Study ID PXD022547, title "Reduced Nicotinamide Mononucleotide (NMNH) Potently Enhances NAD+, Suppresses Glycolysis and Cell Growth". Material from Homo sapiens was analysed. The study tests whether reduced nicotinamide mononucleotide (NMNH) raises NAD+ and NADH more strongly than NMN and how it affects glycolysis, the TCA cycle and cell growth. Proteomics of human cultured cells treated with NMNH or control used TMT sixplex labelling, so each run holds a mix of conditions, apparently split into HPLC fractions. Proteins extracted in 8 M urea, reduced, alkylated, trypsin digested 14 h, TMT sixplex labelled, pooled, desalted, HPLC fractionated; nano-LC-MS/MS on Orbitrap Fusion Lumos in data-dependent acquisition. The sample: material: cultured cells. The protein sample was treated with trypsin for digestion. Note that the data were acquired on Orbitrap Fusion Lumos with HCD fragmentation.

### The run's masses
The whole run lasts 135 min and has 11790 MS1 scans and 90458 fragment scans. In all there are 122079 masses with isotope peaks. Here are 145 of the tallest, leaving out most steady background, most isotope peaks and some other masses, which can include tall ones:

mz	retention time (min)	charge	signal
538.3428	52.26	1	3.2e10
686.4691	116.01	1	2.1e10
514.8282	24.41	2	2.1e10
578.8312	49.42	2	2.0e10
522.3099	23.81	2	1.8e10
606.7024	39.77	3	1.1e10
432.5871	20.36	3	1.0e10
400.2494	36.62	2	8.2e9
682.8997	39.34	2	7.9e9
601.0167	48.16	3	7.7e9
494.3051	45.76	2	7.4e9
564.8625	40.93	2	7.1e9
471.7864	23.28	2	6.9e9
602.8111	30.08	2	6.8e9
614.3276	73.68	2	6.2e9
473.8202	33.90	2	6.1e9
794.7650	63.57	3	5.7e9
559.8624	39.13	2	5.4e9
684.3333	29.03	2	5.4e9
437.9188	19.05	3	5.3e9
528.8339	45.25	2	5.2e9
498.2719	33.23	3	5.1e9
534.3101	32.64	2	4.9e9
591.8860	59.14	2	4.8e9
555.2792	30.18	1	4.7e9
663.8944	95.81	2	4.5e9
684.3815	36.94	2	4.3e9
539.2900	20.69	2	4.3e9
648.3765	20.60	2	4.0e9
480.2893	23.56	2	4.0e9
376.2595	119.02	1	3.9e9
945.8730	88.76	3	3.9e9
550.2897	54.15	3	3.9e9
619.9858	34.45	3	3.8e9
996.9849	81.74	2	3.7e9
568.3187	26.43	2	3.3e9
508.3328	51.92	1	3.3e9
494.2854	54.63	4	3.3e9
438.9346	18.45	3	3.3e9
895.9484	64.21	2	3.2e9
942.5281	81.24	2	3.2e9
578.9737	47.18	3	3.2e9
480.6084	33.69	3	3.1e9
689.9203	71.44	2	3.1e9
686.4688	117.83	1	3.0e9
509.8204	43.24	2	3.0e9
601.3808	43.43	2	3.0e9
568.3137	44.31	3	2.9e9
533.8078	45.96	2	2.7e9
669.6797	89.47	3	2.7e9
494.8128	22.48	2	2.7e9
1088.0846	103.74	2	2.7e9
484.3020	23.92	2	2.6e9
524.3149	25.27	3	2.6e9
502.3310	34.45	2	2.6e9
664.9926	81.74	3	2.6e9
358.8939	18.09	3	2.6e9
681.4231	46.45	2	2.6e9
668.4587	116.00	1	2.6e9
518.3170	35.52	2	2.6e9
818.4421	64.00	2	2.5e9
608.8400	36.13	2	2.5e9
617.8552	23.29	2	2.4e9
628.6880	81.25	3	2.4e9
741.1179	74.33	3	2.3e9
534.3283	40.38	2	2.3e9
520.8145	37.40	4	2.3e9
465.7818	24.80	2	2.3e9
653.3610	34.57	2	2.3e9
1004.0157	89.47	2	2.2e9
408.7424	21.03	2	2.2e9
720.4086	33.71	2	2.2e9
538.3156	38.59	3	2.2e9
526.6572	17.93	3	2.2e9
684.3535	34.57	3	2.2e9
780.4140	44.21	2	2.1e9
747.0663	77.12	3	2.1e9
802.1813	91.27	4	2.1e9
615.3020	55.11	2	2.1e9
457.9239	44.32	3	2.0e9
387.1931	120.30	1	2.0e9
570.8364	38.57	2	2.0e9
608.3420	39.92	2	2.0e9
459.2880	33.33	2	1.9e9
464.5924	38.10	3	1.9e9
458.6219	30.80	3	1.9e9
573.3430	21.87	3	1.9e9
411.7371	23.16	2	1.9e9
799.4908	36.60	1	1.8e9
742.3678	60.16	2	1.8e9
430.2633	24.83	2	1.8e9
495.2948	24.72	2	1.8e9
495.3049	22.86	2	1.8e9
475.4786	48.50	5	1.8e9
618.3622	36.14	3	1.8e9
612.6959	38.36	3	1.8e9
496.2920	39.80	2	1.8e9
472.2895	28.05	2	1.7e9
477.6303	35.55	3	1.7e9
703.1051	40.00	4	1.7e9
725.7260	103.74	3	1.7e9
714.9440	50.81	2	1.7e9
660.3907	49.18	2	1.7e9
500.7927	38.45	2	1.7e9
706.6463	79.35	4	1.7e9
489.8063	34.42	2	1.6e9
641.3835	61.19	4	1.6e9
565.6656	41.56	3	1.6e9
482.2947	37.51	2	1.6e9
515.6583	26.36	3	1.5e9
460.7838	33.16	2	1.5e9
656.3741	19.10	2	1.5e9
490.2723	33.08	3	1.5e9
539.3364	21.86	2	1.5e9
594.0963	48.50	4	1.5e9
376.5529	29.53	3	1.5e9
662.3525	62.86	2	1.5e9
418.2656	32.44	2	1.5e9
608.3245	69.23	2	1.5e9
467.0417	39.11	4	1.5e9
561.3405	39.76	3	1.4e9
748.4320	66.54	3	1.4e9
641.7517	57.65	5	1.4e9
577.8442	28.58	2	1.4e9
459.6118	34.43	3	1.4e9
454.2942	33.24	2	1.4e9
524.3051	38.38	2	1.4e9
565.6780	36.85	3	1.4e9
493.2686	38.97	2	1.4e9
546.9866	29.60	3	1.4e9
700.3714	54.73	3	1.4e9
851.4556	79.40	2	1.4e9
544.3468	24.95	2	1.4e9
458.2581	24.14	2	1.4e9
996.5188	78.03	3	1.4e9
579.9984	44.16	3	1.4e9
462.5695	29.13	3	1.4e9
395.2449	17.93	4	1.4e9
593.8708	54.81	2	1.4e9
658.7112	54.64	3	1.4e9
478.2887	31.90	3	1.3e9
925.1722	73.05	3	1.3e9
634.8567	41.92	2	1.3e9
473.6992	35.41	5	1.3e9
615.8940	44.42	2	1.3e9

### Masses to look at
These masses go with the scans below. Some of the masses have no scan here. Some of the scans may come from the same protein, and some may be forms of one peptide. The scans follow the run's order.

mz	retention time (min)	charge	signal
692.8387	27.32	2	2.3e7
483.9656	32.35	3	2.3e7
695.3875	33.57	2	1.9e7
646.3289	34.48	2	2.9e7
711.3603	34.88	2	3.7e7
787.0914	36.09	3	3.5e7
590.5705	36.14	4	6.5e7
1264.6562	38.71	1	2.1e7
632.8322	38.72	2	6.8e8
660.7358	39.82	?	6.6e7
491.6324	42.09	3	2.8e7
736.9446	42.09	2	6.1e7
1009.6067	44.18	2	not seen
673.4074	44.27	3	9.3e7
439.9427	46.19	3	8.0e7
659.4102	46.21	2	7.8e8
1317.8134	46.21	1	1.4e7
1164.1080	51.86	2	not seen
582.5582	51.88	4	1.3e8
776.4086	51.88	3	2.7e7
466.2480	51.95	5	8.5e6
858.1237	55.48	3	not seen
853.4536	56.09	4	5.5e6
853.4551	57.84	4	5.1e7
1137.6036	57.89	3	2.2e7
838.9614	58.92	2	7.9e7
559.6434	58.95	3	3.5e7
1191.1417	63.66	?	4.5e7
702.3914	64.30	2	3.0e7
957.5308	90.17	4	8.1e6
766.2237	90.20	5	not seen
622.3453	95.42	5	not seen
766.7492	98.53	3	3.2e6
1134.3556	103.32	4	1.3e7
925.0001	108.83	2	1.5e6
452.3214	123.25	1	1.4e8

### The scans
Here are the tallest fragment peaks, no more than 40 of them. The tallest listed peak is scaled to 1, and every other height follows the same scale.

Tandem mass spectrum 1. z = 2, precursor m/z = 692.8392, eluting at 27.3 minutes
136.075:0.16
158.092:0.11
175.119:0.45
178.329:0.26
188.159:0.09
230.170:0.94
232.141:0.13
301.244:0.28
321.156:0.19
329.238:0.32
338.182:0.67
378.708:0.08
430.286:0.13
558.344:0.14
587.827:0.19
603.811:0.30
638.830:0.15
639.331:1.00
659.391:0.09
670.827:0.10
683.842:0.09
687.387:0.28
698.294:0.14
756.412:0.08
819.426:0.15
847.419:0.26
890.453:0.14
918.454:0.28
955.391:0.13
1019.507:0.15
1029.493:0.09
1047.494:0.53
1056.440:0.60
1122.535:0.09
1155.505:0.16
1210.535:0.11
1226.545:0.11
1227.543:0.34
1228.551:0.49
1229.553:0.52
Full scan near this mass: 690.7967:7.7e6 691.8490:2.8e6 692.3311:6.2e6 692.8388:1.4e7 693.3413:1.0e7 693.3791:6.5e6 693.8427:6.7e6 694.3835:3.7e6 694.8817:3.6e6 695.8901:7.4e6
Peptide matches:
- [TMT6plex]-VTQEC[Carbamidomethyl]AEYR [almost certain, 99%]
From: Envoplakin (EVPL, Q92817)
Peak annotations: 136.075 [imm Y]; 158.092 [y1-NH3]; 175.119 [y1]; 230.170 [cleaved tag]; 301.244 [a1]; 321.156 [y2-NH3]; 329.238 [b1]; 338.182 [y2]; 430.286 [b2]; 558.344 [b3]; 659.391 [a4]; 687.387 [b4]; 698.294 [y5]; 819.426 [a5]; 847.419 [b5]; 918.454 [b6]; 955.391 [y7]; 1019.507 [a7]; 1029.493 [b7-H2O]; 1047.494 [b7]; 1056.440 [y8]

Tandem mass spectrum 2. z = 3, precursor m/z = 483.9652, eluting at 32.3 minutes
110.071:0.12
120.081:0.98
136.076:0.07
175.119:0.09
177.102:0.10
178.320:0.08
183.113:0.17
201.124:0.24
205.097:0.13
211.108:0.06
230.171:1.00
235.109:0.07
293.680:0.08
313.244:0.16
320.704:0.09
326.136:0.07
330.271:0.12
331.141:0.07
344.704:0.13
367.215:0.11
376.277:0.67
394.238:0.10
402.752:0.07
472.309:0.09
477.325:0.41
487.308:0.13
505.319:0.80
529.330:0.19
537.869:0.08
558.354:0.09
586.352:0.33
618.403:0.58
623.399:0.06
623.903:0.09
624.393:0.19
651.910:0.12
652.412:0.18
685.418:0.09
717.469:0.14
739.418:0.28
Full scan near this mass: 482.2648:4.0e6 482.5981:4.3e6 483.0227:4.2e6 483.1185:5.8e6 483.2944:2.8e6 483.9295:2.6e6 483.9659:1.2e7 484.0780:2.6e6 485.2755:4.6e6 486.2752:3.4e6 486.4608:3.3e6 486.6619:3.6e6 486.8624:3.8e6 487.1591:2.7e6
Peptide matches:
- FGGNK[TMT6plex]VIEK[TMT6plex] [almost certain, 99%]
From: Acetyl-CoA carboxylase 1 (ACACA, Q13085)
Peak annotations: 120.081 [imm F]; 177.102 [a2]; 205.097 [b2]; 230.171 [cleaved tag]; 367.215 [b5²⁺]; 376.277 [y1]; 472.309 [int NK[TMT6plex]]; 487.308 [y2-H2O]; 505.319 [y2]; 529.330 [int GNK[TMT6plex]]; 537.869 [y5²⁺]; 586.352 [int GGNK[TMT6plex]]; 618.403 [y3]; 623.399 [y7²⁺]; 623.903 [y7²⁺ M+1]; 651.910 [y8²⁺]; 652.412 [y8²⁺ M+1]; 717.469 [y4]

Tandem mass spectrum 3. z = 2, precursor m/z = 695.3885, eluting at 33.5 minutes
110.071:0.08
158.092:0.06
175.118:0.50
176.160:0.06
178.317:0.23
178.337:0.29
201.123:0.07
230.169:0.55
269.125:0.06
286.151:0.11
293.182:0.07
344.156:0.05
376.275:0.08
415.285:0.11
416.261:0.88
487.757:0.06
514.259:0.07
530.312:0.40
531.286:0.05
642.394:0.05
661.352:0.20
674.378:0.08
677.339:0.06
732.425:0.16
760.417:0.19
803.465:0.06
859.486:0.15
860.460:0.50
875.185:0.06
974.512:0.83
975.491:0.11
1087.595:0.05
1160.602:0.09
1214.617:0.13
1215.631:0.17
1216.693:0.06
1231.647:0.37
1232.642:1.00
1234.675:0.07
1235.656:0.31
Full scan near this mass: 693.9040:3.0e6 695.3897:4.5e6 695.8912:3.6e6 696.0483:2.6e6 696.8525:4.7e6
Peptide matches:
- GK[TMT6plex]DMVVDIQR [almost certain, 99%]
From: Nuclear migration protein nudC (NUDC, Q9Y266)
Peak annotations: 158.092 [y1-NH3]; 175.118 [y1]; 230.169 [cleaved tag]; 286.151 [y2-NH3]; 415.285 [b2]; 416.261 [y3]; 487.757 [b7²⁺]; 514.259 [y4-NH3]; 530.312 [b3]; 531.286 [y4]; 661.352 [b4]; 732.425 [a5]; 760.417 [b5]; 859.486 [b6]; 860.460 [y7]; 974.512 [b7]; 975.491 [y8]; 1087.595 [b8]

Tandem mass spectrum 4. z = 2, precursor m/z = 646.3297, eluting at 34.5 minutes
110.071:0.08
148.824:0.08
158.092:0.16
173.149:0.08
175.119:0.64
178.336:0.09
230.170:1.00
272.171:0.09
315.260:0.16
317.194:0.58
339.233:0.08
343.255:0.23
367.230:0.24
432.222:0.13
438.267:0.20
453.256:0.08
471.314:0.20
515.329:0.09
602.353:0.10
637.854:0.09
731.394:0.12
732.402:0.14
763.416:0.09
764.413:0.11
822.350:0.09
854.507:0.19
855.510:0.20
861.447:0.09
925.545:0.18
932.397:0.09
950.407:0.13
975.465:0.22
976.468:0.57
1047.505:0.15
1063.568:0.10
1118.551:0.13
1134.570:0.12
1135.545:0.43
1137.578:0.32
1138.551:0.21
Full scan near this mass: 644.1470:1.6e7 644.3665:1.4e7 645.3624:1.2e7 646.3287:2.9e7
Peptide matches:
- [TMT6plex]-LQMEEDAAR [almost certain, 99%]
From: Envoplakin (EVPL, Q92817)
Peak annotations: 158.092 [y1-NH3]; 175.119 [y1]; 230.170 [cleaved tag]; 315.260 [a1]; 317.194 [y3]; 343.255 [b1]; 432.222 [y4]; 471.314 [b2]; 602.353 [b3]; 731.394 [b4]; 975.465 [b6]

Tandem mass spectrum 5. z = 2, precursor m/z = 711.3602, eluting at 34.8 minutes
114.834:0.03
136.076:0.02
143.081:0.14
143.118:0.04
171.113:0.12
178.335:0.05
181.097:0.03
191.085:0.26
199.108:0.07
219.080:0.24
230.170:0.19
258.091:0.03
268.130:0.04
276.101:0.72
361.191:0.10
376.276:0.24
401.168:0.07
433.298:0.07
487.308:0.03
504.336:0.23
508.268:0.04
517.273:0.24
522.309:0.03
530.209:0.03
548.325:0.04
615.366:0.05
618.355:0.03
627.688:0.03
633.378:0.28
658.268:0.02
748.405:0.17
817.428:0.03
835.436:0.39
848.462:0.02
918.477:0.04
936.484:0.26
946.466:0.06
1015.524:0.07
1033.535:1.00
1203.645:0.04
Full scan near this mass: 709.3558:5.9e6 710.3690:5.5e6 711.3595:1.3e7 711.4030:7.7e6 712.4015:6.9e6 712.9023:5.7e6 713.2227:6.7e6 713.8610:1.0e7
Peptide matches:
- SMGLPTSDEQK[TMT6plex] [almost certain, 99%]
From: Nuclear migration protein nudC (NUDC, Q9Y266)
Peak annotations: 143.118 [int GL-CO]; 171.113 [int GL]; 181.097 [int PT-H2O]; 191.085 [a2]; 199.108 [int PT]; 219.080 [b2]; 230.170 [cleaved tag]; 258.091 [b3-H2O]; 276.101 [b3]; 376.276 [y1]; 401.168 [int PTSD]; 487.308 [y2-NH3]; 504.336 [y2]; 508.268 [y7-H2O²⁺]; 517.273 [y7²⁺]; 530.209 [int PTSDE]; 615.366 [y3-H2O]; 633.378 [y3]; 658.268 [int PTSDEQ]; 748.405 [y4]; 817.428 [y5-H2O]; 835.436 [y5]; 918.477 [y6-H2O]; 936.484 [y6]; 1015.524 [y7-H2O]; 1033.535 [y7]; 1203.645 [y9]

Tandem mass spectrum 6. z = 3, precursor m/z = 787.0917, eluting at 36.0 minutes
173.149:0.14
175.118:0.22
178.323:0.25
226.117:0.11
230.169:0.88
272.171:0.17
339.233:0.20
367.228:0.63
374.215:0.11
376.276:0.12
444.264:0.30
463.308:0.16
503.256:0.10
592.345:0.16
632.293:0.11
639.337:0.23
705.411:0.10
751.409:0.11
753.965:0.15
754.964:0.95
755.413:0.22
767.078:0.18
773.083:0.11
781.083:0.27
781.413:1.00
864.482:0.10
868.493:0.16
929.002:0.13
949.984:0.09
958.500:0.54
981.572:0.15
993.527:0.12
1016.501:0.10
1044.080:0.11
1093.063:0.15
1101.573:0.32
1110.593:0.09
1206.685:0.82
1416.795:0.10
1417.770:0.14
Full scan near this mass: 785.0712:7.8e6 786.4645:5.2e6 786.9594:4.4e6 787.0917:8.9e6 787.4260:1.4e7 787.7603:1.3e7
Peptide matches:
- [TMT6plex]-VDEREK[TMT6plex]QAALEEEQAR [highly likely, 90%]
From: Phosphatidylinositol-binding clathrin assembly protein (PICALM, Q13492)
Peak annotations: 175.118 [y1]; 230.169 [cleaved tag]; 374.215 [y3]; 444.264 [b2]; 503.256 [y4]; 632.293 [y5]; 639.337 [y14³⁺]; 751.409 [y11²⁺]; 781.083 [precursor-H2O³⁺]; 781.413 [precursor-NH3³⁺]; 864.482 [b11²⁺]; 929.002 [b12²⁺]; 949.984 [y14-NH3²⁺]; 958.500 [y14²⁺]; 993.527 [b13²⁺]; 1016.501 [y9]; 1093.063 [b15²⁺]

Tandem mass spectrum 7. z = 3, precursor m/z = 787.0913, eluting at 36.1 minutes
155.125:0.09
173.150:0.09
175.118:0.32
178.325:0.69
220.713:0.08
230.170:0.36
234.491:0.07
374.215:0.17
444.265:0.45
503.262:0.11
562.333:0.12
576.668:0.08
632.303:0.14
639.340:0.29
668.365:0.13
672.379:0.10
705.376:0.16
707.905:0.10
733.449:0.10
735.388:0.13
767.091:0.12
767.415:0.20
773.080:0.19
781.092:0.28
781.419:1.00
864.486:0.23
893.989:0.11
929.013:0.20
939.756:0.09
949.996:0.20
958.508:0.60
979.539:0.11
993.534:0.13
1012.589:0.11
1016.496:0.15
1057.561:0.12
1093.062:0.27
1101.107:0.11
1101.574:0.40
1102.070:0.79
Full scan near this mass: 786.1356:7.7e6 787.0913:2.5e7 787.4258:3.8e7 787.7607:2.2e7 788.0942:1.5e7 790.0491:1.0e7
The same precursor as scan 6 and at about the same time. Shared peaks include scan 6's b15²⁺, y1, y3, y4, y5, y9, y14²⁺ and y14³⁺.
Peptide matches:
- [TMT6plex]-VDEREK[TMT6plex]QAALEEEQAR [almost certain, 99%]
From: Phosphatidylinositol-binding clathrin assembly protein (PICALM, Q13492)
Peak annotations: 175.118 [y1]; 230.170 [cleaved tag]; 374.215 [y3]; 444.265 [b2]; 503.262 [y4]; 632.303 [y5]; 639.340 [y14³⁺]; 672.379 [b7²⁺]; 707.905 [b8²⁺]; 781.092 [precursor-H2O³⁺]; 781.419 [precursor-NH3³⁺]; 864.486 [b11²⁺]; 893.989 [y13²⁺]; 929.013 [b12²⁺]; 949.996 [y14-NH3²⁺]; 958.508 [y14²⁺]; 993.534 [b13²⁺]; 1016.496 [y9]; 1057.561 [b14²⁺]; 1093.062 [b15²⁺]

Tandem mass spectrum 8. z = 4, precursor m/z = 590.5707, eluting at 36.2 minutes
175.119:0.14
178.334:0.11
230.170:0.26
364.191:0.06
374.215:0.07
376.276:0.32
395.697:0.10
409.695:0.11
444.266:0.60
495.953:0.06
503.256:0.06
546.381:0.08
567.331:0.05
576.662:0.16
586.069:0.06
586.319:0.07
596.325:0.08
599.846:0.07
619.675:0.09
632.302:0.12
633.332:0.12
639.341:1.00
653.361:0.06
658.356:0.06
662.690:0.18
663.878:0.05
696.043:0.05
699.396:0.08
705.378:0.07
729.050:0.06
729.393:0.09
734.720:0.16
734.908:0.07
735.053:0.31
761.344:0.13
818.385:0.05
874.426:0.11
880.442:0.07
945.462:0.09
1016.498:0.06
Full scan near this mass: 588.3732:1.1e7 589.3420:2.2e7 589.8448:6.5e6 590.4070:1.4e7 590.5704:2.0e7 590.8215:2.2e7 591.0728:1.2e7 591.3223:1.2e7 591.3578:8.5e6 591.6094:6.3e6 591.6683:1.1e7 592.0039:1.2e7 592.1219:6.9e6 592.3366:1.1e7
The same neutral mass as scan 6, at another charge and at about the same time. Shared peaks include scan 6's b2, y1, y3, y4, y5, y9 and y14³⁺.
Peptide matches:
- [TMT6plex]-VDEREK[TMT6plex]QAALEEEQAR [almost certain, 99%]
From: Phosphatidylinositol-binding clathrin assembly protein (PICALM, Q13492)
Peak annotations: 175.119 [y1]; 230.170 [cleaved tag]; 374.215 [y3]; 444.266 [b2]; 495.953 [b9³⁺]; 503.256 [y4]; 576.662 [b11³⁺]; 586.069 [precursor-H2O⁴⁺]; 586.319 [precursor-NH3⁴⁺]; 596.325 [y13³⁺]; 599.846 [b6-NH3²⁺]; 619.675 [b12³⁺]; 632.302 [y5]; 639.341 [y14³⁺]; 662.690 [b13³⁺]; 663.878 [b7-NH3²⁺]; 699.396 [b8-NH3²⁺]; 705.378 [b14³⁺]; 729.050 [b15³⁺]; 734.908 [b9-NH3²⁺]; 761.344 [y6]; 874.426 [y7]; 945.462 [y8]; 1016.498 [y9]

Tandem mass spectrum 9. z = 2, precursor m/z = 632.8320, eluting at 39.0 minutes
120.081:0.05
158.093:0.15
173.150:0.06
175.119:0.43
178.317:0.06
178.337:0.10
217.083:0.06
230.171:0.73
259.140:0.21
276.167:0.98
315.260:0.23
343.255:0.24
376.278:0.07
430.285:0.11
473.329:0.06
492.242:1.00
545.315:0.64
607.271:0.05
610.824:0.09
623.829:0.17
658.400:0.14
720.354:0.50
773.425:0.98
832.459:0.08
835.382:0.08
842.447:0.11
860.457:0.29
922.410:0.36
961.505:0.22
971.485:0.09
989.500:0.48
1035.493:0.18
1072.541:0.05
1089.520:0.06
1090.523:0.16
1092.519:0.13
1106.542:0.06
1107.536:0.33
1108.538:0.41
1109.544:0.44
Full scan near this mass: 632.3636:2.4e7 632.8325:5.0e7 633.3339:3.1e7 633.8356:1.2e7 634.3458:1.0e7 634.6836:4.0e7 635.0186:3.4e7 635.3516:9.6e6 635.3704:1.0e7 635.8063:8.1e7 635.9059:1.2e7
Peptide matches:
- [TMT6plex]-LSDLDSETR [almost certain, 99%]
From: Nuclear migration protein nudC (NUDC, Q9Y266)
Peak annotations: 158.093 [y1-NH3]; 175.119 [y1]; 217.083 [int SE]; 230.171 [cleaved tag]; 259.140 [y2-NH3]; 276.167 [y2]; 315.260 [a1]; 343.255 [b1]; 430.285 [b2]; 492.242 [y4]; 545.315 [b3]; 607.271 [y5]; 623.829 [precursor-H2O²⁺]; 658.400 [b4]; 720.354 [y6]; 773.425 [b5]; 832.459 [a6]; 835.382 [y7]; 842.447 [b6-H2O]; 860.457 [b6]; 922.410 [y8]; 961.505 [a7]; 971.485 [b7-H2O]; 989.500 [b7]; 1072.541 [b8-H2O]

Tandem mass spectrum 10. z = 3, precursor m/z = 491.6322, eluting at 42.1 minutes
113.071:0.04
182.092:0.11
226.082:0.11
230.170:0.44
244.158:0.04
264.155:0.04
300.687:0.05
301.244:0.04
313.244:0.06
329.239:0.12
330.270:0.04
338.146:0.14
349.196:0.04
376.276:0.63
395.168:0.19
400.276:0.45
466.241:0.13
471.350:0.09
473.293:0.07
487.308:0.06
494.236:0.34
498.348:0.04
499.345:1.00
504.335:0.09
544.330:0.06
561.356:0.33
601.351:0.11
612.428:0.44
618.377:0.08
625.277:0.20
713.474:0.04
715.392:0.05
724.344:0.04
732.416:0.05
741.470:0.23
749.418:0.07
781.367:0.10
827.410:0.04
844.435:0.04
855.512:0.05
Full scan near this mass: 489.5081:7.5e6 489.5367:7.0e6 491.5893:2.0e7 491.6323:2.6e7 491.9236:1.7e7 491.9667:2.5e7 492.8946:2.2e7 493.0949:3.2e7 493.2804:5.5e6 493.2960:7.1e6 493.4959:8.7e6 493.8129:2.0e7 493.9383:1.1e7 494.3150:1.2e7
Peptide matches:
- [TMT6plex]-VAVLENQNK[TMT6plex] [almost certain, 98%]
From: Cyclic AMP-responsive element-binding protein 1 (CREB1, P16220) (or a close relative)
Peak annotations: 230.170 [cleaved tag]; 301.244 [a1]; 329.239 [b1]; 376.276 [y1]; 400.276 [b2]; 471.350 [a3]; 473.293 [y2-NH3]; 499.345 [b3]; 601.351 [y3-NH3]; 612.428 [b4]; 618.377 [y3]; 713.474 [a5]; 715.392 [y4-NH3]; 732.416 [y4]; 741.470 [b5]; 844.435 [y5-NH3]; 855.512 [b6]

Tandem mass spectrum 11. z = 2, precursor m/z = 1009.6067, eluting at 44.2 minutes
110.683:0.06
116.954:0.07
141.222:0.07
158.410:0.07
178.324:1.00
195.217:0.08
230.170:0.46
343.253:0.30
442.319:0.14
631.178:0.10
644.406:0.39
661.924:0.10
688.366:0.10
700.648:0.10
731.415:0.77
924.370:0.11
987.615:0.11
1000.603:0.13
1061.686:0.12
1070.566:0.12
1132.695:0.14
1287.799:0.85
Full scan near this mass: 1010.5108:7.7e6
Peptide matches:
- [TMT6plex]-LVSSDPEINTK[TMT6plex]K[TMT6plex] [highly likely, 90%]
From: Nuclear migration protein nudC (NUDC, Q9Y266)
Peak annotations: 230.170 [cleaved tag]; 343.253 [b1]; 442.319 [b2]; 644.406 [y7²⁺]; 731.415 [b5]; 1000.603 [precursor-H2O²⁺]; 1287.799 [y7]

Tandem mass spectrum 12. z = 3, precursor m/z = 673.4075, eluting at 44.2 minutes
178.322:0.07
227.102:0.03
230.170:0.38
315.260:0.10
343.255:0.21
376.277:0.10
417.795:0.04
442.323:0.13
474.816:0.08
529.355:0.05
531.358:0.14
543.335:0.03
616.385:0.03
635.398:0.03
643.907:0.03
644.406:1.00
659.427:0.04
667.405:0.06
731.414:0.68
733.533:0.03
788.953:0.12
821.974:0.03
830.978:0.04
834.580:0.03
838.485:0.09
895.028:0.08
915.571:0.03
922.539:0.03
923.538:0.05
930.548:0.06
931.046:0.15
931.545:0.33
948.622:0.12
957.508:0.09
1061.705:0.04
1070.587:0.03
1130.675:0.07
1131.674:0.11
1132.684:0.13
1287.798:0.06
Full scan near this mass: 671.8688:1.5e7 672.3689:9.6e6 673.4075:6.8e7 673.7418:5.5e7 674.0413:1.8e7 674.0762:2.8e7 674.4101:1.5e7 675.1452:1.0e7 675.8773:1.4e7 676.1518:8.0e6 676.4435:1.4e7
Same neutral mass as scan 11, at another charge and at about the same time. Shared peaks include scan 11's b1, b2, b5, y7 and y7²⁺.
Peptide matches:
- [TMT6plex]-LVSSDPEINTK[TMT6plex]K[TMT6plex] [almost certain, 99%]
From: Nuclear migration protein nudC (NUDC, Q9Y266)
Peak annotations: 227.102 [int PE]; 230.170 [cleaved tag]; 315.260 [a1]; 343.255 [b1]; 376.277 [y1]; 417.795 [y3²⁺]; 442.323 [b2]; 474.816 [y4²⁺]; 529.355 [b3]; 531.358 [y5²⁺]; 616.385 [b4]; 635.398 [y7-H2O²⁺]; 644.406 [y7²⁺]; 667.405 [precursor-H2O³⁺]; 731.414 [b5]; 733.533 [y2]; 788.953 [y10²⁺]; 821.974 [b11²⁺]; 834.580 [y3]; 838.485 [y11²⁺]; 948.622 [y4]; 957.508 [b7]; 1061.705 [y5]; 1070.587 [b8]; 1287.798 [y7]

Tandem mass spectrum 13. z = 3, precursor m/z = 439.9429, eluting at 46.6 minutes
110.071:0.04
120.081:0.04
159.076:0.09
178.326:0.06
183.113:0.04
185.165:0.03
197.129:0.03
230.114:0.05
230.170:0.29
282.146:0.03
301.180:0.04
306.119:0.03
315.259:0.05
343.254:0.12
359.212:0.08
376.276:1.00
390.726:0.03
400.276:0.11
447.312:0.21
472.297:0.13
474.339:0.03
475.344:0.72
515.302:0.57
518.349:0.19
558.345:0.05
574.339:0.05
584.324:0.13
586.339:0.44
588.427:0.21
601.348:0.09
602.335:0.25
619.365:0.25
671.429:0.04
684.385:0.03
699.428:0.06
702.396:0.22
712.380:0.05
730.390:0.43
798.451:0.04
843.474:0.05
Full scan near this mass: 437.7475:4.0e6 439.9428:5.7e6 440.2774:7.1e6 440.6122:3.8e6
Peptide matches:
- [TMT6plex]-LGDSQLVK[TMT6plex] [almost certain, 99%]
From: DNA damage-binding protein 1 (DDB1, Q16531)
Peak annotations: 230.170 [cleaved tag]; 315.259 [a1]; 343.254 [b1]; 376.276 [y1]; 400.276 [b2]; 475.344 [y2]; 515.302 [b3]; 574.339 [a4]; 584.324 [b4-H2O]; 588.427 [y3]; 602.335 [b4]; 702.396 [a5]; 712.380 [b5-H2O]; 730.390 [b5]; 843.474 [b6]

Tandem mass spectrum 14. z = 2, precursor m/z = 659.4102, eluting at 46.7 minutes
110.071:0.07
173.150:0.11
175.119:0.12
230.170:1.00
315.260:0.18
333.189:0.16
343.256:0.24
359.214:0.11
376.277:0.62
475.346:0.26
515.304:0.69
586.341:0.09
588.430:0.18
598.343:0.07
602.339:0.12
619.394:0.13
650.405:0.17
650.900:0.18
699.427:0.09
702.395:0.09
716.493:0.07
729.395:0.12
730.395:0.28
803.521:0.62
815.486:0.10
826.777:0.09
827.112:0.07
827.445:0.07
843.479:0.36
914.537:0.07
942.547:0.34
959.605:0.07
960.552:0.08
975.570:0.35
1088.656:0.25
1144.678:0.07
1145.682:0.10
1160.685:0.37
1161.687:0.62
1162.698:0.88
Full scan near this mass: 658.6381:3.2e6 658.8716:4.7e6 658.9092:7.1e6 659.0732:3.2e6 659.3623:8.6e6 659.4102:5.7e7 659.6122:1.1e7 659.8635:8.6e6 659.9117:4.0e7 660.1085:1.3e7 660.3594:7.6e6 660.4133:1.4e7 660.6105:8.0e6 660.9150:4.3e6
Same neutral mass as scan 13, in a different charge state and at about the same time. Recurring here: that scan's b1, b3, b4, b5, b6, y1, y2 and y3.
Peptide matches:
- [TMT6plex]-LGDSQLVK[TMT6plex] [almost certain, 99%]
From: DNA damage-binding protein 1 (DDB1, Q16531)
Peak annotations: 230.170 [cleaved tag]; 315.260 [a1]; 343.256 [b1]; 376.277 [y1]; 475.346 [y2]; 515.304 [b3]; 588.430 [y3]; 602.339 [b4]; 650.405 [precursor-H2O²⁺]; 650.900 [precursor-NH3²⁺]; 716.493 [y4]; 730.395 [b5]; 803.521 [y5]; 815.486 [a6]; 843.479 [b6]; 942.547 [b7]; 975.570 [y7]

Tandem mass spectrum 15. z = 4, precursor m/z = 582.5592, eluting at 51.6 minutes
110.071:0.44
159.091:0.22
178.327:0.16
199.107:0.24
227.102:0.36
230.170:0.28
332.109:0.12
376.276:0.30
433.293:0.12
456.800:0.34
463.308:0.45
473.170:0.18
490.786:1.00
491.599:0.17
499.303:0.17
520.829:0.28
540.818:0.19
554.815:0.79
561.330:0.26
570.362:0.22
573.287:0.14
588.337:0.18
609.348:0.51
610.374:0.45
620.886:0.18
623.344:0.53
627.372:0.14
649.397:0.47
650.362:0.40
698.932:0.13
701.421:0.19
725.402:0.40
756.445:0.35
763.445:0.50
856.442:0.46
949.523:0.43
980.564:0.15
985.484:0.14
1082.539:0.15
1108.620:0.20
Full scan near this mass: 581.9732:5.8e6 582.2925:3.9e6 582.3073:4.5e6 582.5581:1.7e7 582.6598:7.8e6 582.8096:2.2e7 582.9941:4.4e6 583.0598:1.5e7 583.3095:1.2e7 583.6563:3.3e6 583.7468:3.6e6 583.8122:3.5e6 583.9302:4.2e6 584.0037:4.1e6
Peptide matches:
- [TMT6plex]-K[TMT6plex]FMDQHPEMDFSK[TMT6plex] [almost certain, 99%]
From: Nuclear migration protein nudC (NUDC, Q9Y266)
Peak annotations: 110.071 [imm H]; 199.107 [int PE-CO]; 227.102 [int PE]; 230.170 [cleaved tag]; 376.276 [y1]; 463.308 [y2]; 473.170 [int PEMD]; 490.786 [b4²⁺]; 554.815 [b5²⁺]; 573.287 [b10³⁺]; 610.374 [y3]; 623.344 [b6²⁺]; 725.402 [y4]; 856.442 [y5]; 980.564 [b4]; 985.484 [y6]; 1082.539 [y7]; 1108.620 [b5]

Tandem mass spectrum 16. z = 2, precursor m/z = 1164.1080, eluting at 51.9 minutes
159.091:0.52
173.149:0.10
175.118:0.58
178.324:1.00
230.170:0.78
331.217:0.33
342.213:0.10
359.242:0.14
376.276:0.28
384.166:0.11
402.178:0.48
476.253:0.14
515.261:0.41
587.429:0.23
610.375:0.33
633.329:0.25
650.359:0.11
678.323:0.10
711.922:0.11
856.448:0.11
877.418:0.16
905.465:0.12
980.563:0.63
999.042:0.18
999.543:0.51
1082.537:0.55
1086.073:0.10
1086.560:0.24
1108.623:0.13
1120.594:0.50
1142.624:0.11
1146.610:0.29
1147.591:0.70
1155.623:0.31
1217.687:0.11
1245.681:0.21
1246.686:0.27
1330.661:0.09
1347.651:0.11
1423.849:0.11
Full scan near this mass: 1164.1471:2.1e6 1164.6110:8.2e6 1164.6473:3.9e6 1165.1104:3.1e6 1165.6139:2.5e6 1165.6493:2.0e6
Same neutral mass as scan 15, at another charge and at about the same time. The peaks in common include scan 15's b4, b5, y1, y3, y5 and y7.
Peptide matches:
- [TMT6plex]-K[TMT6plex]FMDQHPEMDFSK[TMT6plex] [almost certain, 99%]
From: Nuclear migration protein nudC (NUDC, Q9Y266)
Peak annotations: 230.170 [cleaved tag]; 376.276 [y1]; 587.429 [b1]; 610.375 [y3]; 856.448 [y5]; 980.563 [b4]; 1082.537 [y7]; 1108.623 [b5]; 1217.687 [a6]; 1245.681 [b6]; 1246.686 [b6 M+1]; 1347.651 [y9]

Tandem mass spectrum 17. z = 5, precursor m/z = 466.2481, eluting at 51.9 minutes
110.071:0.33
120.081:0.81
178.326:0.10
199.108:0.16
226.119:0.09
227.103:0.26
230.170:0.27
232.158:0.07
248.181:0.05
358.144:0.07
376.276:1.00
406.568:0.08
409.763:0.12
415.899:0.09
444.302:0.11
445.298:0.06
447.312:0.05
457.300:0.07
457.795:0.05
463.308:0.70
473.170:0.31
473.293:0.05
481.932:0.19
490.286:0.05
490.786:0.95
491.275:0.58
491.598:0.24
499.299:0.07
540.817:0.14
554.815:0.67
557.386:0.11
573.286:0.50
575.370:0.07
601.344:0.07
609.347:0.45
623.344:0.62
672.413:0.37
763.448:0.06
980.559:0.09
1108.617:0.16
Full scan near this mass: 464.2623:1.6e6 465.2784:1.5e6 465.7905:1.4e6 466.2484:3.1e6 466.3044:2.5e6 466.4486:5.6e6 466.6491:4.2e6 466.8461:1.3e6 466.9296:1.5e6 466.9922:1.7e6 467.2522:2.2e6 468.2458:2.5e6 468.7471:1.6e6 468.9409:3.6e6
The same neutral mass as scan 16, at another charge and at about the same time. Recurring here: scan 16's b4, b5 and y1.
Peptide matches:
- [TMT6plex]-K[TMT6plex]FMDQHPEMDFSK[TMT6plex] [almost certain, 99%]
From: Nuclear migration protein nudC (NUDC, Q9Y266)
Peak annotations: 110.071 [imm H]; 120.081 [imm F]; 199.108 [int PE-CO]; 227.103 [int PE]; 230.170 [cleaved tag]; 232.158 [y2²⁺]; 358.144 [int PEM]; 376.276 [y1]; 415.899 [b6³⁺]; 445.298 [y2-H2O]; 463.308 [y2]; 473.170 [int PEMD]; 490.786 [b4²⁺]; 554.815 [b5²⁺]; 573.286 [b10³⁺]; 623.344 [b6²⁺]; 980.559 [b4]; 1108.617 [b5]

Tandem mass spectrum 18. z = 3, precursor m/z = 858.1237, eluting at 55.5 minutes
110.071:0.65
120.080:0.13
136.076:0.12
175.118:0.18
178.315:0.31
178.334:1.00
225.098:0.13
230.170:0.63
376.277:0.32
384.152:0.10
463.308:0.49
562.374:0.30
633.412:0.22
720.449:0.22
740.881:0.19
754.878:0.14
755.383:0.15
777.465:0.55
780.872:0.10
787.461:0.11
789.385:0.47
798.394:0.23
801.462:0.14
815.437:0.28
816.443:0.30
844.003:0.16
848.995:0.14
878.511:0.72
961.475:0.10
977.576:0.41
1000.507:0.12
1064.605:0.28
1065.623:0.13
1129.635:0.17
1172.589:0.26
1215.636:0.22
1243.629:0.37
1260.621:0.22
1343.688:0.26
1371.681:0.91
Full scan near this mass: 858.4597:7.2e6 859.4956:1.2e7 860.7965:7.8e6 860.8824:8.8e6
Peptide matches:
- [Acetyl]-SGQSLTDRITAAQHSVTGSAVSK[TMT6plex] [almost certain, 99%]
From: Phosphatidylinositol-binding clathrin assembly protein (PICALM, Q13492)
Peak annotations: 110.071 [imm H]; 225.098 [int HS]; 230.170 [cleaved tag]; 376.277 [y1]; 384.152 [b4-H2O]; 463.308 [y2]; 562.374 [y3]; 633.412 [y4]; 720.449 [y5]; 754.878 [b14²⁺]; 755.383 [b14²⁺ M+1]; 777.465 [y6]; 789.385 [b15-H2O²⁺]; 798.394 [b15²⁺]; 878.511 [y7]; 961.475 [b19-H2O²⁺]; 977.576 [y8]; 1000.507 [b9]; 1064.605 [y9]; 1129.635 [y20²⁺]; 1172.589 [b11]; 1215.636 [a12]; 1243.629 [b12]; 1343.688 [a13]; 1371.681 [b13]

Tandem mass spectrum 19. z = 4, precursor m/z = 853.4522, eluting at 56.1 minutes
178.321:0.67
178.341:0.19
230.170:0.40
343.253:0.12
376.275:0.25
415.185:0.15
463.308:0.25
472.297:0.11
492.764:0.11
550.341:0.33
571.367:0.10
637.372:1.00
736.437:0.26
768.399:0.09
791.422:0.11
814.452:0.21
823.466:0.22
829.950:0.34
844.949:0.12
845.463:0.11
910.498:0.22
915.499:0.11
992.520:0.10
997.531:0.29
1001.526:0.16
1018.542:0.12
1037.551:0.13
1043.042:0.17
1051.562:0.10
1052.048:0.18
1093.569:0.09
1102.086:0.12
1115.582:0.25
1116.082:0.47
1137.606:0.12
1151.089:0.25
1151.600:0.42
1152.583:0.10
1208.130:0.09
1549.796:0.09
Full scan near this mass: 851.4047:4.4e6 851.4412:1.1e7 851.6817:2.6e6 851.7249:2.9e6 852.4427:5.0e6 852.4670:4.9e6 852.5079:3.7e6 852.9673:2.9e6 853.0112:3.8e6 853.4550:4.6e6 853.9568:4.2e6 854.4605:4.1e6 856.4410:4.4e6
Peptide matches:
- [TMT6plex]-IEVQDTSGGTTALRPSASTQALSSSVSSSK[TMT6plex] [almost certain, 99%]
From: DNA damage-binding protein 1 (DDB1, Q16531)
Peak annotations: 230.170 [cleaved tag]; 343.253 [b1]; 376.275 [y1]; 463.308 [y2]; 472.297 [b2]; 550.341 [y3]; 571.367 [b3]; 637.372 [y4]; 736.437 [y5]; 814.452 [b5]; 823.466 [y6]; 829.950 [b14²⁺]; 910.498 [y7]; 915.499 [b6]; 992.520 [b18-NH3²⁺]; 997.531 [y8]; 1043.042 [b19-NH3²⁺]; 1051.562 [b19²⁺]; 1115.582 [b20²⁺]; 1116.082 [b20²⁺ M+1]; 1137.606 [precursor³⁺]; 1151.089 [b21²⁺]; 1151.600 [b21²⁺ M+1]

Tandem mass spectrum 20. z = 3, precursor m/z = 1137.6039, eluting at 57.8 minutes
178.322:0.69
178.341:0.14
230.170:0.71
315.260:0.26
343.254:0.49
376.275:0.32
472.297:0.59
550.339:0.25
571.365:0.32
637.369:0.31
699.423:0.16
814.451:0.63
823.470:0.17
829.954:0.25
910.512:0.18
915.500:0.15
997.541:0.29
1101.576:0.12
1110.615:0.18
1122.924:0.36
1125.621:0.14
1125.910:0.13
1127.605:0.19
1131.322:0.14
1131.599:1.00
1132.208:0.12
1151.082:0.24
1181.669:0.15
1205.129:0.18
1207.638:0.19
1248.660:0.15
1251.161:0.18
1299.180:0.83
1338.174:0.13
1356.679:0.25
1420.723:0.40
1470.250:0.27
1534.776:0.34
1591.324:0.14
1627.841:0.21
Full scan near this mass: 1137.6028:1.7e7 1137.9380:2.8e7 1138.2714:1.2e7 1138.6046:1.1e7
Same neutral mass as scan 19, in a different charge state, but 2 min later. Shared peaks include scan 19's b14²⁺, b21²⁺, y1, y3, y4, y6, y7 and y8.
Peptide matches:
- [TMT6plex]-IEVQDTSGGTTALRPSASTQALSSSVSSSK[TMT6plex] [almost certain, 99%]
From: DNA damage-binding protein 1 (DDB1, Q16531)
Peak annotations: 230.170 [cleaved tag]; 315.260 [a1]; 343.254 [b1]; 376.275 [y1]; 472.297 [b2]; 550.339 [y3]; 571.365 [b3]; 637.369 [y4]; 699.423 [b4]; 814.451 [b5]; 823.470 [y6]; 829.954 [b14²⁺]; 910.512 [y7]; 915.500 [b6]; 997.541 [y8]; 1110.615 [y9]; 1131.599 [precursor-H2O³⁺]; 1151.082 [b21²⁺]; 1181.669 [y10]; 1205.129 [y23²⁺]; 1207.638 [b22²⁺]; 1248.660 [y24²⁺]; 1251.161 [b23²⁺]; 1299.180 [y25²⁺]; 1338.174 [b25²⁺]; 1356.679 [y26²⁺]; 1420.723 [y27²⁺]; 1470.250 [y28²⁺]; 1534.776 [y29²⁺]

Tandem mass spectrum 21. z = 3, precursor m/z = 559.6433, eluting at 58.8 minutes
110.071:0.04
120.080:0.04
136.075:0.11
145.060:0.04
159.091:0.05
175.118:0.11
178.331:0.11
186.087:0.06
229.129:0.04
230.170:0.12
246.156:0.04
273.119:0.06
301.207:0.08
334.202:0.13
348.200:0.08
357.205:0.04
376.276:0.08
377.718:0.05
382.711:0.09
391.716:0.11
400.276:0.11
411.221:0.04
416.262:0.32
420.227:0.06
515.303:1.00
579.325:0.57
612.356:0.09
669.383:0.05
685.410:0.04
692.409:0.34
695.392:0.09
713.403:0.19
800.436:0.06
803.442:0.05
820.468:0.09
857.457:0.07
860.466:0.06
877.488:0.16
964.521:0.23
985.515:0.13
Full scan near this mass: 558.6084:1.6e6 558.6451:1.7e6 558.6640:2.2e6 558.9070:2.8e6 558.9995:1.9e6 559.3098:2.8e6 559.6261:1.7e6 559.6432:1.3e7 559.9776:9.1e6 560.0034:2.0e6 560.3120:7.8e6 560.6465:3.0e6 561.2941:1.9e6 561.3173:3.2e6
Peptide matches:
- [TMT6plex]-AVDPTSGQLYGLAR [almost certain, 99%]
From: Nuclear pore membrane glycoprotein 210 (NUP210, Q8TEM1)
Peak annotations: 136.075 [imm Y]; 145.060 [int SG]; 175.118 [y1]; 186.087 [int GQ]; 229.129 [y2-NH3]; 230.170 [cleaved tag]; 246.156 [y2]; 273.119 [int SGQ]; 301.207 [b1]; 400.276 [b2]; 416.262 [y4]; 515.303 [b3]; 579.325 [y5]; 612.356 [b4]; 685.410 [a5]; 692.409 [y6]; 695.392 [b5-H2O]; 713.403 [b5]; 800.436 [b6]; 803.442 [y7-NH3]; 820.468 [y7]; 857.457 [b7]; 860.466 [y8-NH3]; 877.488 [y8]; 964.521 [y9]; 985.515 [b8]

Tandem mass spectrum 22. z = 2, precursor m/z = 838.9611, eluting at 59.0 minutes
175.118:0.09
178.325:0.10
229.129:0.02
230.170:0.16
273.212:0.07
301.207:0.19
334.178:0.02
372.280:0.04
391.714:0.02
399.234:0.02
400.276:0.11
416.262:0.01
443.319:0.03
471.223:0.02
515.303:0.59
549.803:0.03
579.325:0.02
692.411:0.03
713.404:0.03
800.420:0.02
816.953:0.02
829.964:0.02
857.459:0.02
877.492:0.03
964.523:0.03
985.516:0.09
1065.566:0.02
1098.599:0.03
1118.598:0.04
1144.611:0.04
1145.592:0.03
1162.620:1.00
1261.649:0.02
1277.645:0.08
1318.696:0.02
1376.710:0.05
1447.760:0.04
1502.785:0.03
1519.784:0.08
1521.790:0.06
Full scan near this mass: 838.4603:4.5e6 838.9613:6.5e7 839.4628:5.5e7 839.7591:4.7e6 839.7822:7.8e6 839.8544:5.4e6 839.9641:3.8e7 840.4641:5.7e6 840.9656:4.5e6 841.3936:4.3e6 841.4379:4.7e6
Same neutral mass as scan 21, at another charge and at about the same time. Recurring here: that scan's b7, b8, y1, y4, y5, y6, y8 and y9.
Peptide matches:
- [TMT6plex]-AVDPTSGQLYGLAR [almost certain, 99%]
From: Nuclear pore membrane glycoprotein 210 (NUP210, Q8TEM1)
Peak annotations: 175.118 [y1]; 229.129 [y2-NH3]; 230.170 [cleaved tag]; 273.212 [a1]; 301.207 [b1]; 334.178 [int LYG]; 372.280 [a2]; 399.234 [y4-NH3]; 400.276 [b2]; 416.262 [y4]; 471.223 [int PTSGQ]; 515.303 [b3]; 579.325 [y5]; 692.411 [y6]; 713.404 [b5]; 829.964 [precursor-H2O²⁺]; 857.459 [b7]; 877.492 [y8]; 964.523 [y9]; 985.516 [b8]; 1065.566 [y10]; 1098.599 [b9]; 1144.611 [y11-H2O]; 1145.592 [y11-NH3]; 1162.620 [y11]; 1261.649 [b10]; 1277.645 [y12]; 1318.696 [b11]; 1376.710 [y13]; 1502.785 [b13]

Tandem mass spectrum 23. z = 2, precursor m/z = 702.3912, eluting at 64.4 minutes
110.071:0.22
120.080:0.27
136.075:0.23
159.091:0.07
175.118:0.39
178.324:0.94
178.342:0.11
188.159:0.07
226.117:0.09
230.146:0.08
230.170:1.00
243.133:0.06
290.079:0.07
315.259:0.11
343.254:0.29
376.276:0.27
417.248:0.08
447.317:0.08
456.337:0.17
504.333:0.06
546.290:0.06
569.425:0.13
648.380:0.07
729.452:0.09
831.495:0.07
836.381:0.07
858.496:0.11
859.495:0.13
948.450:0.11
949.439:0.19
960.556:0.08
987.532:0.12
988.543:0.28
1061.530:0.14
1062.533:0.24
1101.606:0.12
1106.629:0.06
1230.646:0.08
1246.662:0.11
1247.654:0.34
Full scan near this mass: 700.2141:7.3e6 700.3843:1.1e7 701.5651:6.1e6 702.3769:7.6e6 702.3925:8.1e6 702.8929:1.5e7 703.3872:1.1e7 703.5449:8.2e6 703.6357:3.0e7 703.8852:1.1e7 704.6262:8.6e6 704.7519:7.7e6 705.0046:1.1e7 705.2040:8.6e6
Peptide matches:
- [TMT6plex]-LLLC[Carbamidomethyl]EELER [almost certain, 99%]
From: BTB/POZ domain-containing protein KCTD3 (KCTD3, Q9Y597)
Peak annotations: 175.118 [y1]; 230.170 [cleaved tag]; 315.259 [a1]; 343.254 [b1]; 417.248 [y3]; 456.337 [b2]; 546.290 [y4]; 569.425 [b3]; 729.452 [b4]; 858.496 [b5]; 948.450 [y7]; 987.532 [b6]; 1061.530 [y8]

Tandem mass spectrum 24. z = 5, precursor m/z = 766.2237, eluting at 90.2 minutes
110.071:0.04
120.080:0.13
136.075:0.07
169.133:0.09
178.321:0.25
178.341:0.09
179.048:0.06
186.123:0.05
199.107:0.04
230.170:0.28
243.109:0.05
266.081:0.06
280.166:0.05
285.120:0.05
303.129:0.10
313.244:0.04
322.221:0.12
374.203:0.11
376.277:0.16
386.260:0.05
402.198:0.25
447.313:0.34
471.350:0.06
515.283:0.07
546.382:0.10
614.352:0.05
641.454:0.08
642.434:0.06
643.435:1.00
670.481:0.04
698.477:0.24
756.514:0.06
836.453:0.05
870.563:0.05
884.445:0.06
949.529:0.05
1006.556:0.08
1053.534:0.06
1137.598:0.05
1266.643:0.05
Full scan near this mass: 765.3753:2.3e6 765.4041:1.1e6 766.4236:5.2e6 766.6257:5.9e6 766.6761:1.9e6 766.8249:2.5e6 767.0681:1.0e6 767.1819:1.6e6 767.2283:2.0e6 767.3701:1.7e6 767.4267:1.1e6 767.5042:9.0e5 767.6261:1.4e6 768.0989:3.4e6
Peptide matches:
- STNVIVDSGGFDELGGLLK[TMT6plex]PTVASQNQNLPVAK[TMT6plex] [highly likely, 90%]
From: Phosphatidylinositol-binding clathrin assembly protein (PICALM, Q13492)
Peak annotations: 120.080 [imm F]; 199.107 [int PT]; 230.170 [cleaved tag]; 243.109 [int QN]; 285.120 [b3-H2O]; 303.129 [b3]; 322.221 [y4²⁺]; 374.203 [a4]; 376.277 [y1]; 402.198 [b4]; 447.313 [y2]; 471.350 [int LK[TMT6plex]]; 515.283 [b5]; 546.382 [y3]; 614.352 [b6]; 641.454 [int GLLK[TMT6plex]]; 643.435 [y4]; 756.514 [y5]; 870.563 [y6]

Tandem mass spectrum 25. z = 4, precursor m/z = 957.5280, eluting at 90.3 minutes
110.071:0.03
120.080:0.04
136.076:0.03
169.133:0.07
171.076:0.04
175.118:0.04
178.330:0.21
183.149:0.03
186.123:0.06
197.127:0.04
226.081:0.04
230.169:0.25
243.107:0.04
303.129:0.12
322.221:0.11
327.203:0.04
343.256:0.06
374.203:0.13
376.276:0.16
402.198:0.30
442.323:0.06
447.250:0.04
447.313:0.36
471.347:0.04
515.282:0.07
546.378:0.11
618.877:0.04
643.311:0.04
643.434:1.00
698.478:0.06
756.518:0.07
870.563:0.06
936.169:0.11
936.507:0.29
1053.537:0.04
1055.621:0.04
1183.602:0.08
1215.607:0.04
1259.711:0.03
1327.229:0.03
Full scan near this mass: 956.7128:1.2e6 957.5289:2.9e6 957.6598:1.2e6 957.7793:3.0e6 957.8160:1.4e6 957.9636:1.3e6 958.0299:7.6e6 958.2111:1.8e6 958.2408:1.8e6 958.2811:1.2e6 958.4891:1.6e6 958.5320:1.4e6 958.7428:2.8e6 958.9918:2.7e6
Same neutral mass as scan 24, in a different charge state and at about the same time. Recurring here: that scan's b5, y1, y2, y3, y4, y4²⁺, y5 and y6.
Peptide matches:
- STNVIVDSGGFDELGGLLK[TMT6plex]PTVASQNQNLPVAK[TMT6plex] [highly likely, 90%]
From: Phosphatidylinositol-binding clathrin assembly protein (PICALM, Q13492)
Peak annotations: 120.080 [imm F]; 169.133 [int PV-CO]; 171.076 [b2-H2O]; 197.127 [int PV]; 230.169 [cleaved tag]; 243.107 [int QN]; 303.129 [b3]; 322.221 [y4²⁺]; 327.203 [int NVI]; 374.203 [a4]; 376.276 [y1]; 402.198 [b4]; 447.313 [y2]; 471.347 [int LK[TMT6plex]]; 515.282 [b5]; 546.378 [y3]; 643.434 [y4]; 756.518 [y5]; 870.563 [y6]

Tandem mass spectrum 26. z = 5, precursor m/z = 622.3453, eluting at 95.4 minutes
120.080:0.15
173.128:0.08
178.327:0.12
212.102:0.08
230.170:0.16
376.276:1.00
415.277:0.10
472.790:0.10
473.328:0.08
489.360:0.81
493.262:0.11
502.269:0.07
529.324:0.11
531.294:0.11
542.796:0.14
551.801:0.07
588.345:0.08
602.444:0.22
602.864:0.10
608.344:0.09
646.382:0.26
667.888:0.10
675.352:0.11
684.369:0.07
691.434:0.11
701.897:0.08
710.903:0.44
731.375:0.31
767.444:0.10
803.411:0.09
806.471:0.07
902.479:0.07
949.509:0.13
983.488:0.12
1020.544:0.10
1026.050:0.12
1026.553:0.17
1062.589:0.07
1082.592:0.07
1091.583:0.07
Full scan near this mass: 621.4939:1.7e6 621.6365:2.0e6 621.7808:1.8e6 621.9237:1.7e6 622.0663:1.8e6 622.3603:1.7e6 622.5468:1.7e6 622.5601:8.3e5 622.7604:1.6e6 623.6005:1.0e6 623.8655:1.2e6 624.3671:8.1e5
Peptide matches:
- K[TMT6plex]TEPATGFIDGDLIESFLDISRPK[TMT6plex] [more likely than not, 75%]
- [TMT6plex]-KTEPATGFIDGDLIESFLDISRPK[TMT6plex] [less likely, 25%]
Same sequence; the site is what is uncertain.
From: DNA damage-binding protein 1 (DDB1, Q16531)
Peak annotations (best match): 120.080 [imm F]; 230.170 [cleaved tag]; 376.276 [y1]; 415.277 [y5²⁺]; 472.790 [y6²⁺]; 473.328 [y2]; 531.294 [b8²⁺]; 602.864 [y8²⁺]; 646.382 [y9²⁺]; 701.897 [y10-H2O²⁺]; 710.903 [y10²⁺]; 731.375 [b12²⁺]; 767.444 [y11²⁺]

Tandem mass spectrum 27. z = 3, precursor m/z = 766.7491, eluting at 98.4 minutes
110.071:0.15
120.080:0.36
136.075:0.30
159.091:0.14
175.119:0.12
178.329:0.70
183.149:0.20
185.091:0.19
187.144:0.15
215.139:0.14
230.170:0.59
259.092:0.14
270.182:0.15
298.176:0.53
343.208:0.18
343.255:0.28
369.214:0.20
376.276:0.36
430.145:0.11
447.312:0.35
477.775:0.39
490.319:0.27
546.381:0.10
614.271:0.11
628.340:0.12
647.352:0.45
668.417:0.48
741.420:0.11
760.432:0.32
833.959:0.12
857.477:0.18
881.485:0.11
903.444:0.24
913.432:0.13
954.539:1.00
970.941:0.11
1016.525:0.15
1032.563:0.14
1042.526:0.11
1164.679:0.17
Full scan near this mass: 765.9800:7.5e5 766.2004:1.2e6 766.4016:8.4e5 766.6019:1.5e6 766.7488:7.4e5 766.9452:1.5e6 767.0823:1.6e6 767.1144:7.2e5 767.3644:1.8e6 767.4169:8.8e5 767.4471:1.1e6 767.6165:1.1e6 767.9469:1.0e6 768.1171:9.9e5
Peptide matches:
- [TMT6plex]-C[Carbamidomethyl]DAIVDLIHDIQIVSTTR [about even, 60%]
From: Nuclear pore membrane glycoprotein 210 (NUP210, Q8TEM1), if the peptide is right
Peak annotations: 110.071 [imm H]; 175.119 [y1]; 230.170 [cleaved tag]; 903.444 [b6]; 1016.525 [b7]; 1032.563 [y9]

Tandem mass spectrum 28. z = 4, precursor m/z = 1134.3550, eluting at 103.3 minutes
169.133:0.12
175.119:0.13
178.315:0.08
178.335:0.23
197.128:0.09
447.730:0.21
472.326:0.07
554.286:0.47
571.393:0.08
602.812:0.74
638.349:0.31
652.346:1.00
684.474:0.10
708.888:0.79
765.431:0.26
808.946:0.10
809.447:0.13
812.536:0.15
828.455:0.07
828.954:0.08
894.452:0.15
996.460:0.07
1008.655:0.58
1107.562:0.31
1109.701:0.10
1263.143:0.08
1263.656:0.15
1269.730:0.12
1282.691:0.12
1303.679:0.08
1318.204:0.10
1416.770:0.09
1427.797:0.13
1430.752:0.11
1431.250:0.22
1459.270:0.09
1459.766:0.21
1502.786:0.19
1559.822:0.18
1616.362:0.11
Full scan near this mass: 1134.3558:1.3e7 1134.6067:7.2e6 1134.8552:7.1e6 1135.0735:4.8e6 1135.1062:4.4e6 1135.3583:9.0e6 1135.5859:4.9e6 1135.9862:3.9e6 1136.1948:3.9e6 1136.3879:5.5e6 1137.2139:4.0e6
Peptide matches:
- [TMT6plex]-TRYEDVNPVLLSGPEAPWRDPELLEGTC[Carbamidomethyl]TPVQLVALIR via the M+1 peak [highly likely, 90%]
From: Multiple inositol polyphosphate phosphatase 1 (MINPP1, Q9UNW1)
Peak annotations: 169.133 [int PV-CO]; 175.119 [y1]; 197.128 [int PV]; 447.730 [b5²⁺]; 472.326 [y4]; 554.286 [b7²⁺]; 571.393 [y5]; 602.812 [b8²⁺]; 652.346 [b9²⁺]; 684.474 [y6]; 708.888 [b10²⁺]; 765.431 [b11²⁺]; 808.946 [b12²⁺]; 809.447 [b12²⁺ M+1]; 812.536 [y7]; 828.455 [b13-H2O²⁺]; 828.954 [b13-H2O²⁺ M+1]; 894.452 [b5]; 1008.655 [y9]; 1107.562 [b7]; 1109.701 [y10]; 1263.143 [b20²⁺]; 1263.656 [b20²⁺ M+1]; 1269.730 [y11]; 1303.679 [b9]; 1416.770 [b10]; 1427.797 [y13]; 1430.752 [y25²⁺]; 1431.250 [y25²⁺ M+1]; 1459.270 [y26²⁺]; 1459.766 [y26²⁺ M+1]; 1502.786 [y27²⁺]

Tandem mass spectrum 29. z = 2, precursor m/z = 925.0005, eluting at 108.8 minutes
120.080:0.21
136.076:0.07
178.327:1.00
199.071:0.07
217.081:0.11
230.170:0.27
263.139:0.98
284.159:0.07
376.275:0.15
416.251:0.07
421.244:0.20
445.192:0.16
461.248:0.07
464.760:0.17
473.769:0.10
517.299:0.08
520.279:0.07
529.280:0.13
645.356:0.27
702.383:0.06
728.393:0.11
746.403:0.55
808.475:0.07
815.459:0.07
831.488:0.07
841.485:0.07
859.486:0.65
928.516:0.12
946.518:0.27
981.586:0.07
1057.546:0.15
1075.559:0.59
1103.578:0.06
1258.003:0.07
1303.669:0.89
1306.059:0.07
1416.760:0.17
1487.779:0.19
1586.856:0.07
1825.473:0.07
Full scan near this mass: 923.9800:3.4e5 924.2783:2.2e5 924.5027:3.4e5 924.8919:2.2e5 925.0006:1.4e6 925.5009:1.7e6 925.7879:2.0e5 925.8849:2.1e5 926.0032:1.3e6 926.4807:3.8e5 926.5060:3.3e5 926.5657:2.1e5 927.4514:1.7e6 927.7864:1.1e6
Peptide matches:
- [TMT6plex]-WTQTLSELDLAVPF [almost certain, 99%]
From: Nuclear migration protein nudC (NUDC, Q9Y266)
Peak annotations: 120.080 [imm F]; 199.071 [int SE-H2O]; 217.081 [int SE]; 230.170 [cleaved tag]; 263.139 [y2]; 416.251 [b1]; 445.192 [int SELD]; 517.299 [b2]; 645.356 [b3]; 728.393 [b4-H2O]; 746.403 [b4]; 831.488 [a5]; 841.485 [b5-H2O]; 859.486 [b5]; 928.516 [b6-H2O]; 946.518 [b6]; 1057.546 [b7-H2O]; 1075.559 [b7]; 1303.669 [b9]; 1416.760 [b10]; 1487.779 [b11]; 1586.856 [b12]

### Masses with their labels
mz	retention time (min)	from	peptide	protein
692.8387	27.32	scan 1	[TMT6plex]-VTQEC[Carbamidomethyl]AEYR	EVPL
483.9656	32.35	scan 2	FGGNK[TMT6plex]VIEK[TMT6plex]	ACACA
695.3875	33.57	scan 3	GK[TMT6plex]DMVVDIQR	NUDC
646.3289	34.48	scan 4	[TMT6plex]-LQMEEDAAR	EVPL
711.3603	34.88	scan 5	SMGLPTSDEQK[TMT6plex]	NUDC
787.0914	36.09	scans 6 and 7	[TMT6plex]-VDEREK[TMT6plex]QAALEEEQAR	PICALM
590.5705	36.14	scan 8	[TMT6plex]-VDEREK[TMT6plex]QAALEEEQAR	PICALM
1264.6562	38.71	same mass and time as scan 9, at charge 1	[TMT6plex]-LSDLDSETR	NUDC
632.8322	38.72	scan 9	[TMT6plex]-LSDLDSETR	NUDC
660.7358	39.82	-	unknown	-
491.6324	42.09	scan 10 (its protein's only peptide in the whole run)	[TMT6plex]-VAVLENQNK[TMT6plex]	CREB1 (or a close relative) (rests on one peptide)
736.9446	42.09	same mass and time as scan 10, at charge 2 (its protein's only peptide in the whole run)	[TMT6plex]-VAVLENQNK[TMT6plex]	CREB1 (or a close relative) (rests on one peptide)
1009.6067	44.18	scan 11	[TMT6plex]-LVSSDPEINTK[TMT6plex]K[TMT6plex]	NUDC
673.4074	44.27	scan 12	[TMT6plex]-LVSSDPEINTK[TMT6plex]K[TMT6plex]	NUDC
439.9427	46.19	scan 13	[TMT6plex]-LGDSQLVK[TMT6plex]	DDB1
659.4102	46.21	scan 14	[TMT6plex]-LGDSQLVK[TMT6plex]	DDB1
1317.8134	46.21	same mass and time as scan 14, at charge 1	[TMT6plex]-LGDSQLVK[TMT6plex]	DDB1
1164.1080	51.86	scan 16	[TMT6plex]-K[TMT6plex]FMDQHPEMDFSK[TMT6plex]	NUDC
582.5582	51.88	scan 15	[TMT6plex]-K[TMT6plex]FMDQHPEMDFSK[TMT6plex]	NUDC
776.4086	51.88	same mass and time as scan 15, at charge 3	[TMT6plex]-K[TMT6plex]FMDQHPEMDFSK[TMT6plex]	NUDC
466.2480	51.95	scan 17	[TMT6plex]-K[TMT6plex]FMDQHPEMDFSK[TMT6plex]	NUDC
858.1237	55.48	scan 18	[Acetyl]-SGQSLTDRITAAQHSVTGSAVSK[TMT6plex]	PICALM
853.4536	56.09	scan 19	[TMT6plex]-IEVQDTSGGTTALRPSASTQALSSSVSSSK[TMT6plex]	DDB1
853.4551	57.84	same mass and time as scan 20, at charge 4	[TMT6plex]-IEVQDTSGGTTALRPSASTQALSSSVSSSK[TMT6plex]	DDB1
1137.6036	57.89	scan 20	[TMT6plex]-IEVQDTSGGTTALRPSASTQALSSSVSSSK[TMT6plex]	DDB1
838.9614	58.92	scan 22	[TMT6plex]-AVDPTSGQLYGLAR	NUP210
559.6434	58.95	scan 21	[TMT6plex]-AVDPTSGQLYGLAR	NUP210
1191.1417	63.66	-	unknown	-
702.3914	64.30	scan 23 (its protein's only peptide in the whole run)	[TMT6plex]-LLLC[Carbamidomethyl]EELER	KCTD3 (rests on one peptide)
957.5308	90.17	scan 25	STNVIVDSGGFDELGGLLK[TMT6plex]PTVASQNQNLPVAK[TMT6plex]	PICALM
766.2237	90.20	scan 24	STNVIVDSGGFDELGGLLK[TMT6plex]PTVASQNQNLPVAK[TMT6plex]	PICALM
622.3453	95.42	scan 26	K[TMT6plex]TEPATGFIDGDLIESFLDISRPK[TMT6plex] (site uncertain)	DDB1
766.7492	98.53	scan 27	[TMT6plex]-C[Carbamidomethyl]DAIVDLIHDIQIVSTTR (uncertain)	NUP210, if the peptide is right
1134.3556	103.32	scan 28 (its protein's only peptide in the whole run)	[TMT6plex]-TRYEDVNPVLLSGPEAPWRDPELLEGTC[Carbamidomethyl]TPVQLVALIR via the M+1 peak	MINPP1 (rests on one peptide)
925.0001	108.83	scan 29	[TMT6plex]-WTQTLSELDLAVPF	NUDC
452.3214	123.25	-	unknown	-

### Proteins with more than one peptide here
- Scans 1 and 4: 2 peptides of Envoplakin (EVPL, Q92817). These scans cover residues 126-134 and 1097-1105 of its 2033 residues.
- Scans 3, 5, 9, 11, 12, 15, 16, 17 and 29: 6 peptides of Nuclear migration protein nudC (NUDC, Q9Y266). These scans cover residues 174-187, 195-204, 257-268, 276-284, 298-308 and 315-327 of its 331 residues.
- Scans 6, 7, 8, 18, 24 and 25: 3 peptides of Phosphatidylinositol-binding clathrin assembly protein (PICALM, Q13492). These scans cover residues 2-24, 319-334 and 497-529 of its 652 residues.
- Scans 13, 14, 19, 20 and 26: 3 peptides of DNA damage-binding protein 1 (DDB1, Q16531). These scans cover residues 328-335, 740-769 and 1081-1104 of its 1140 residues.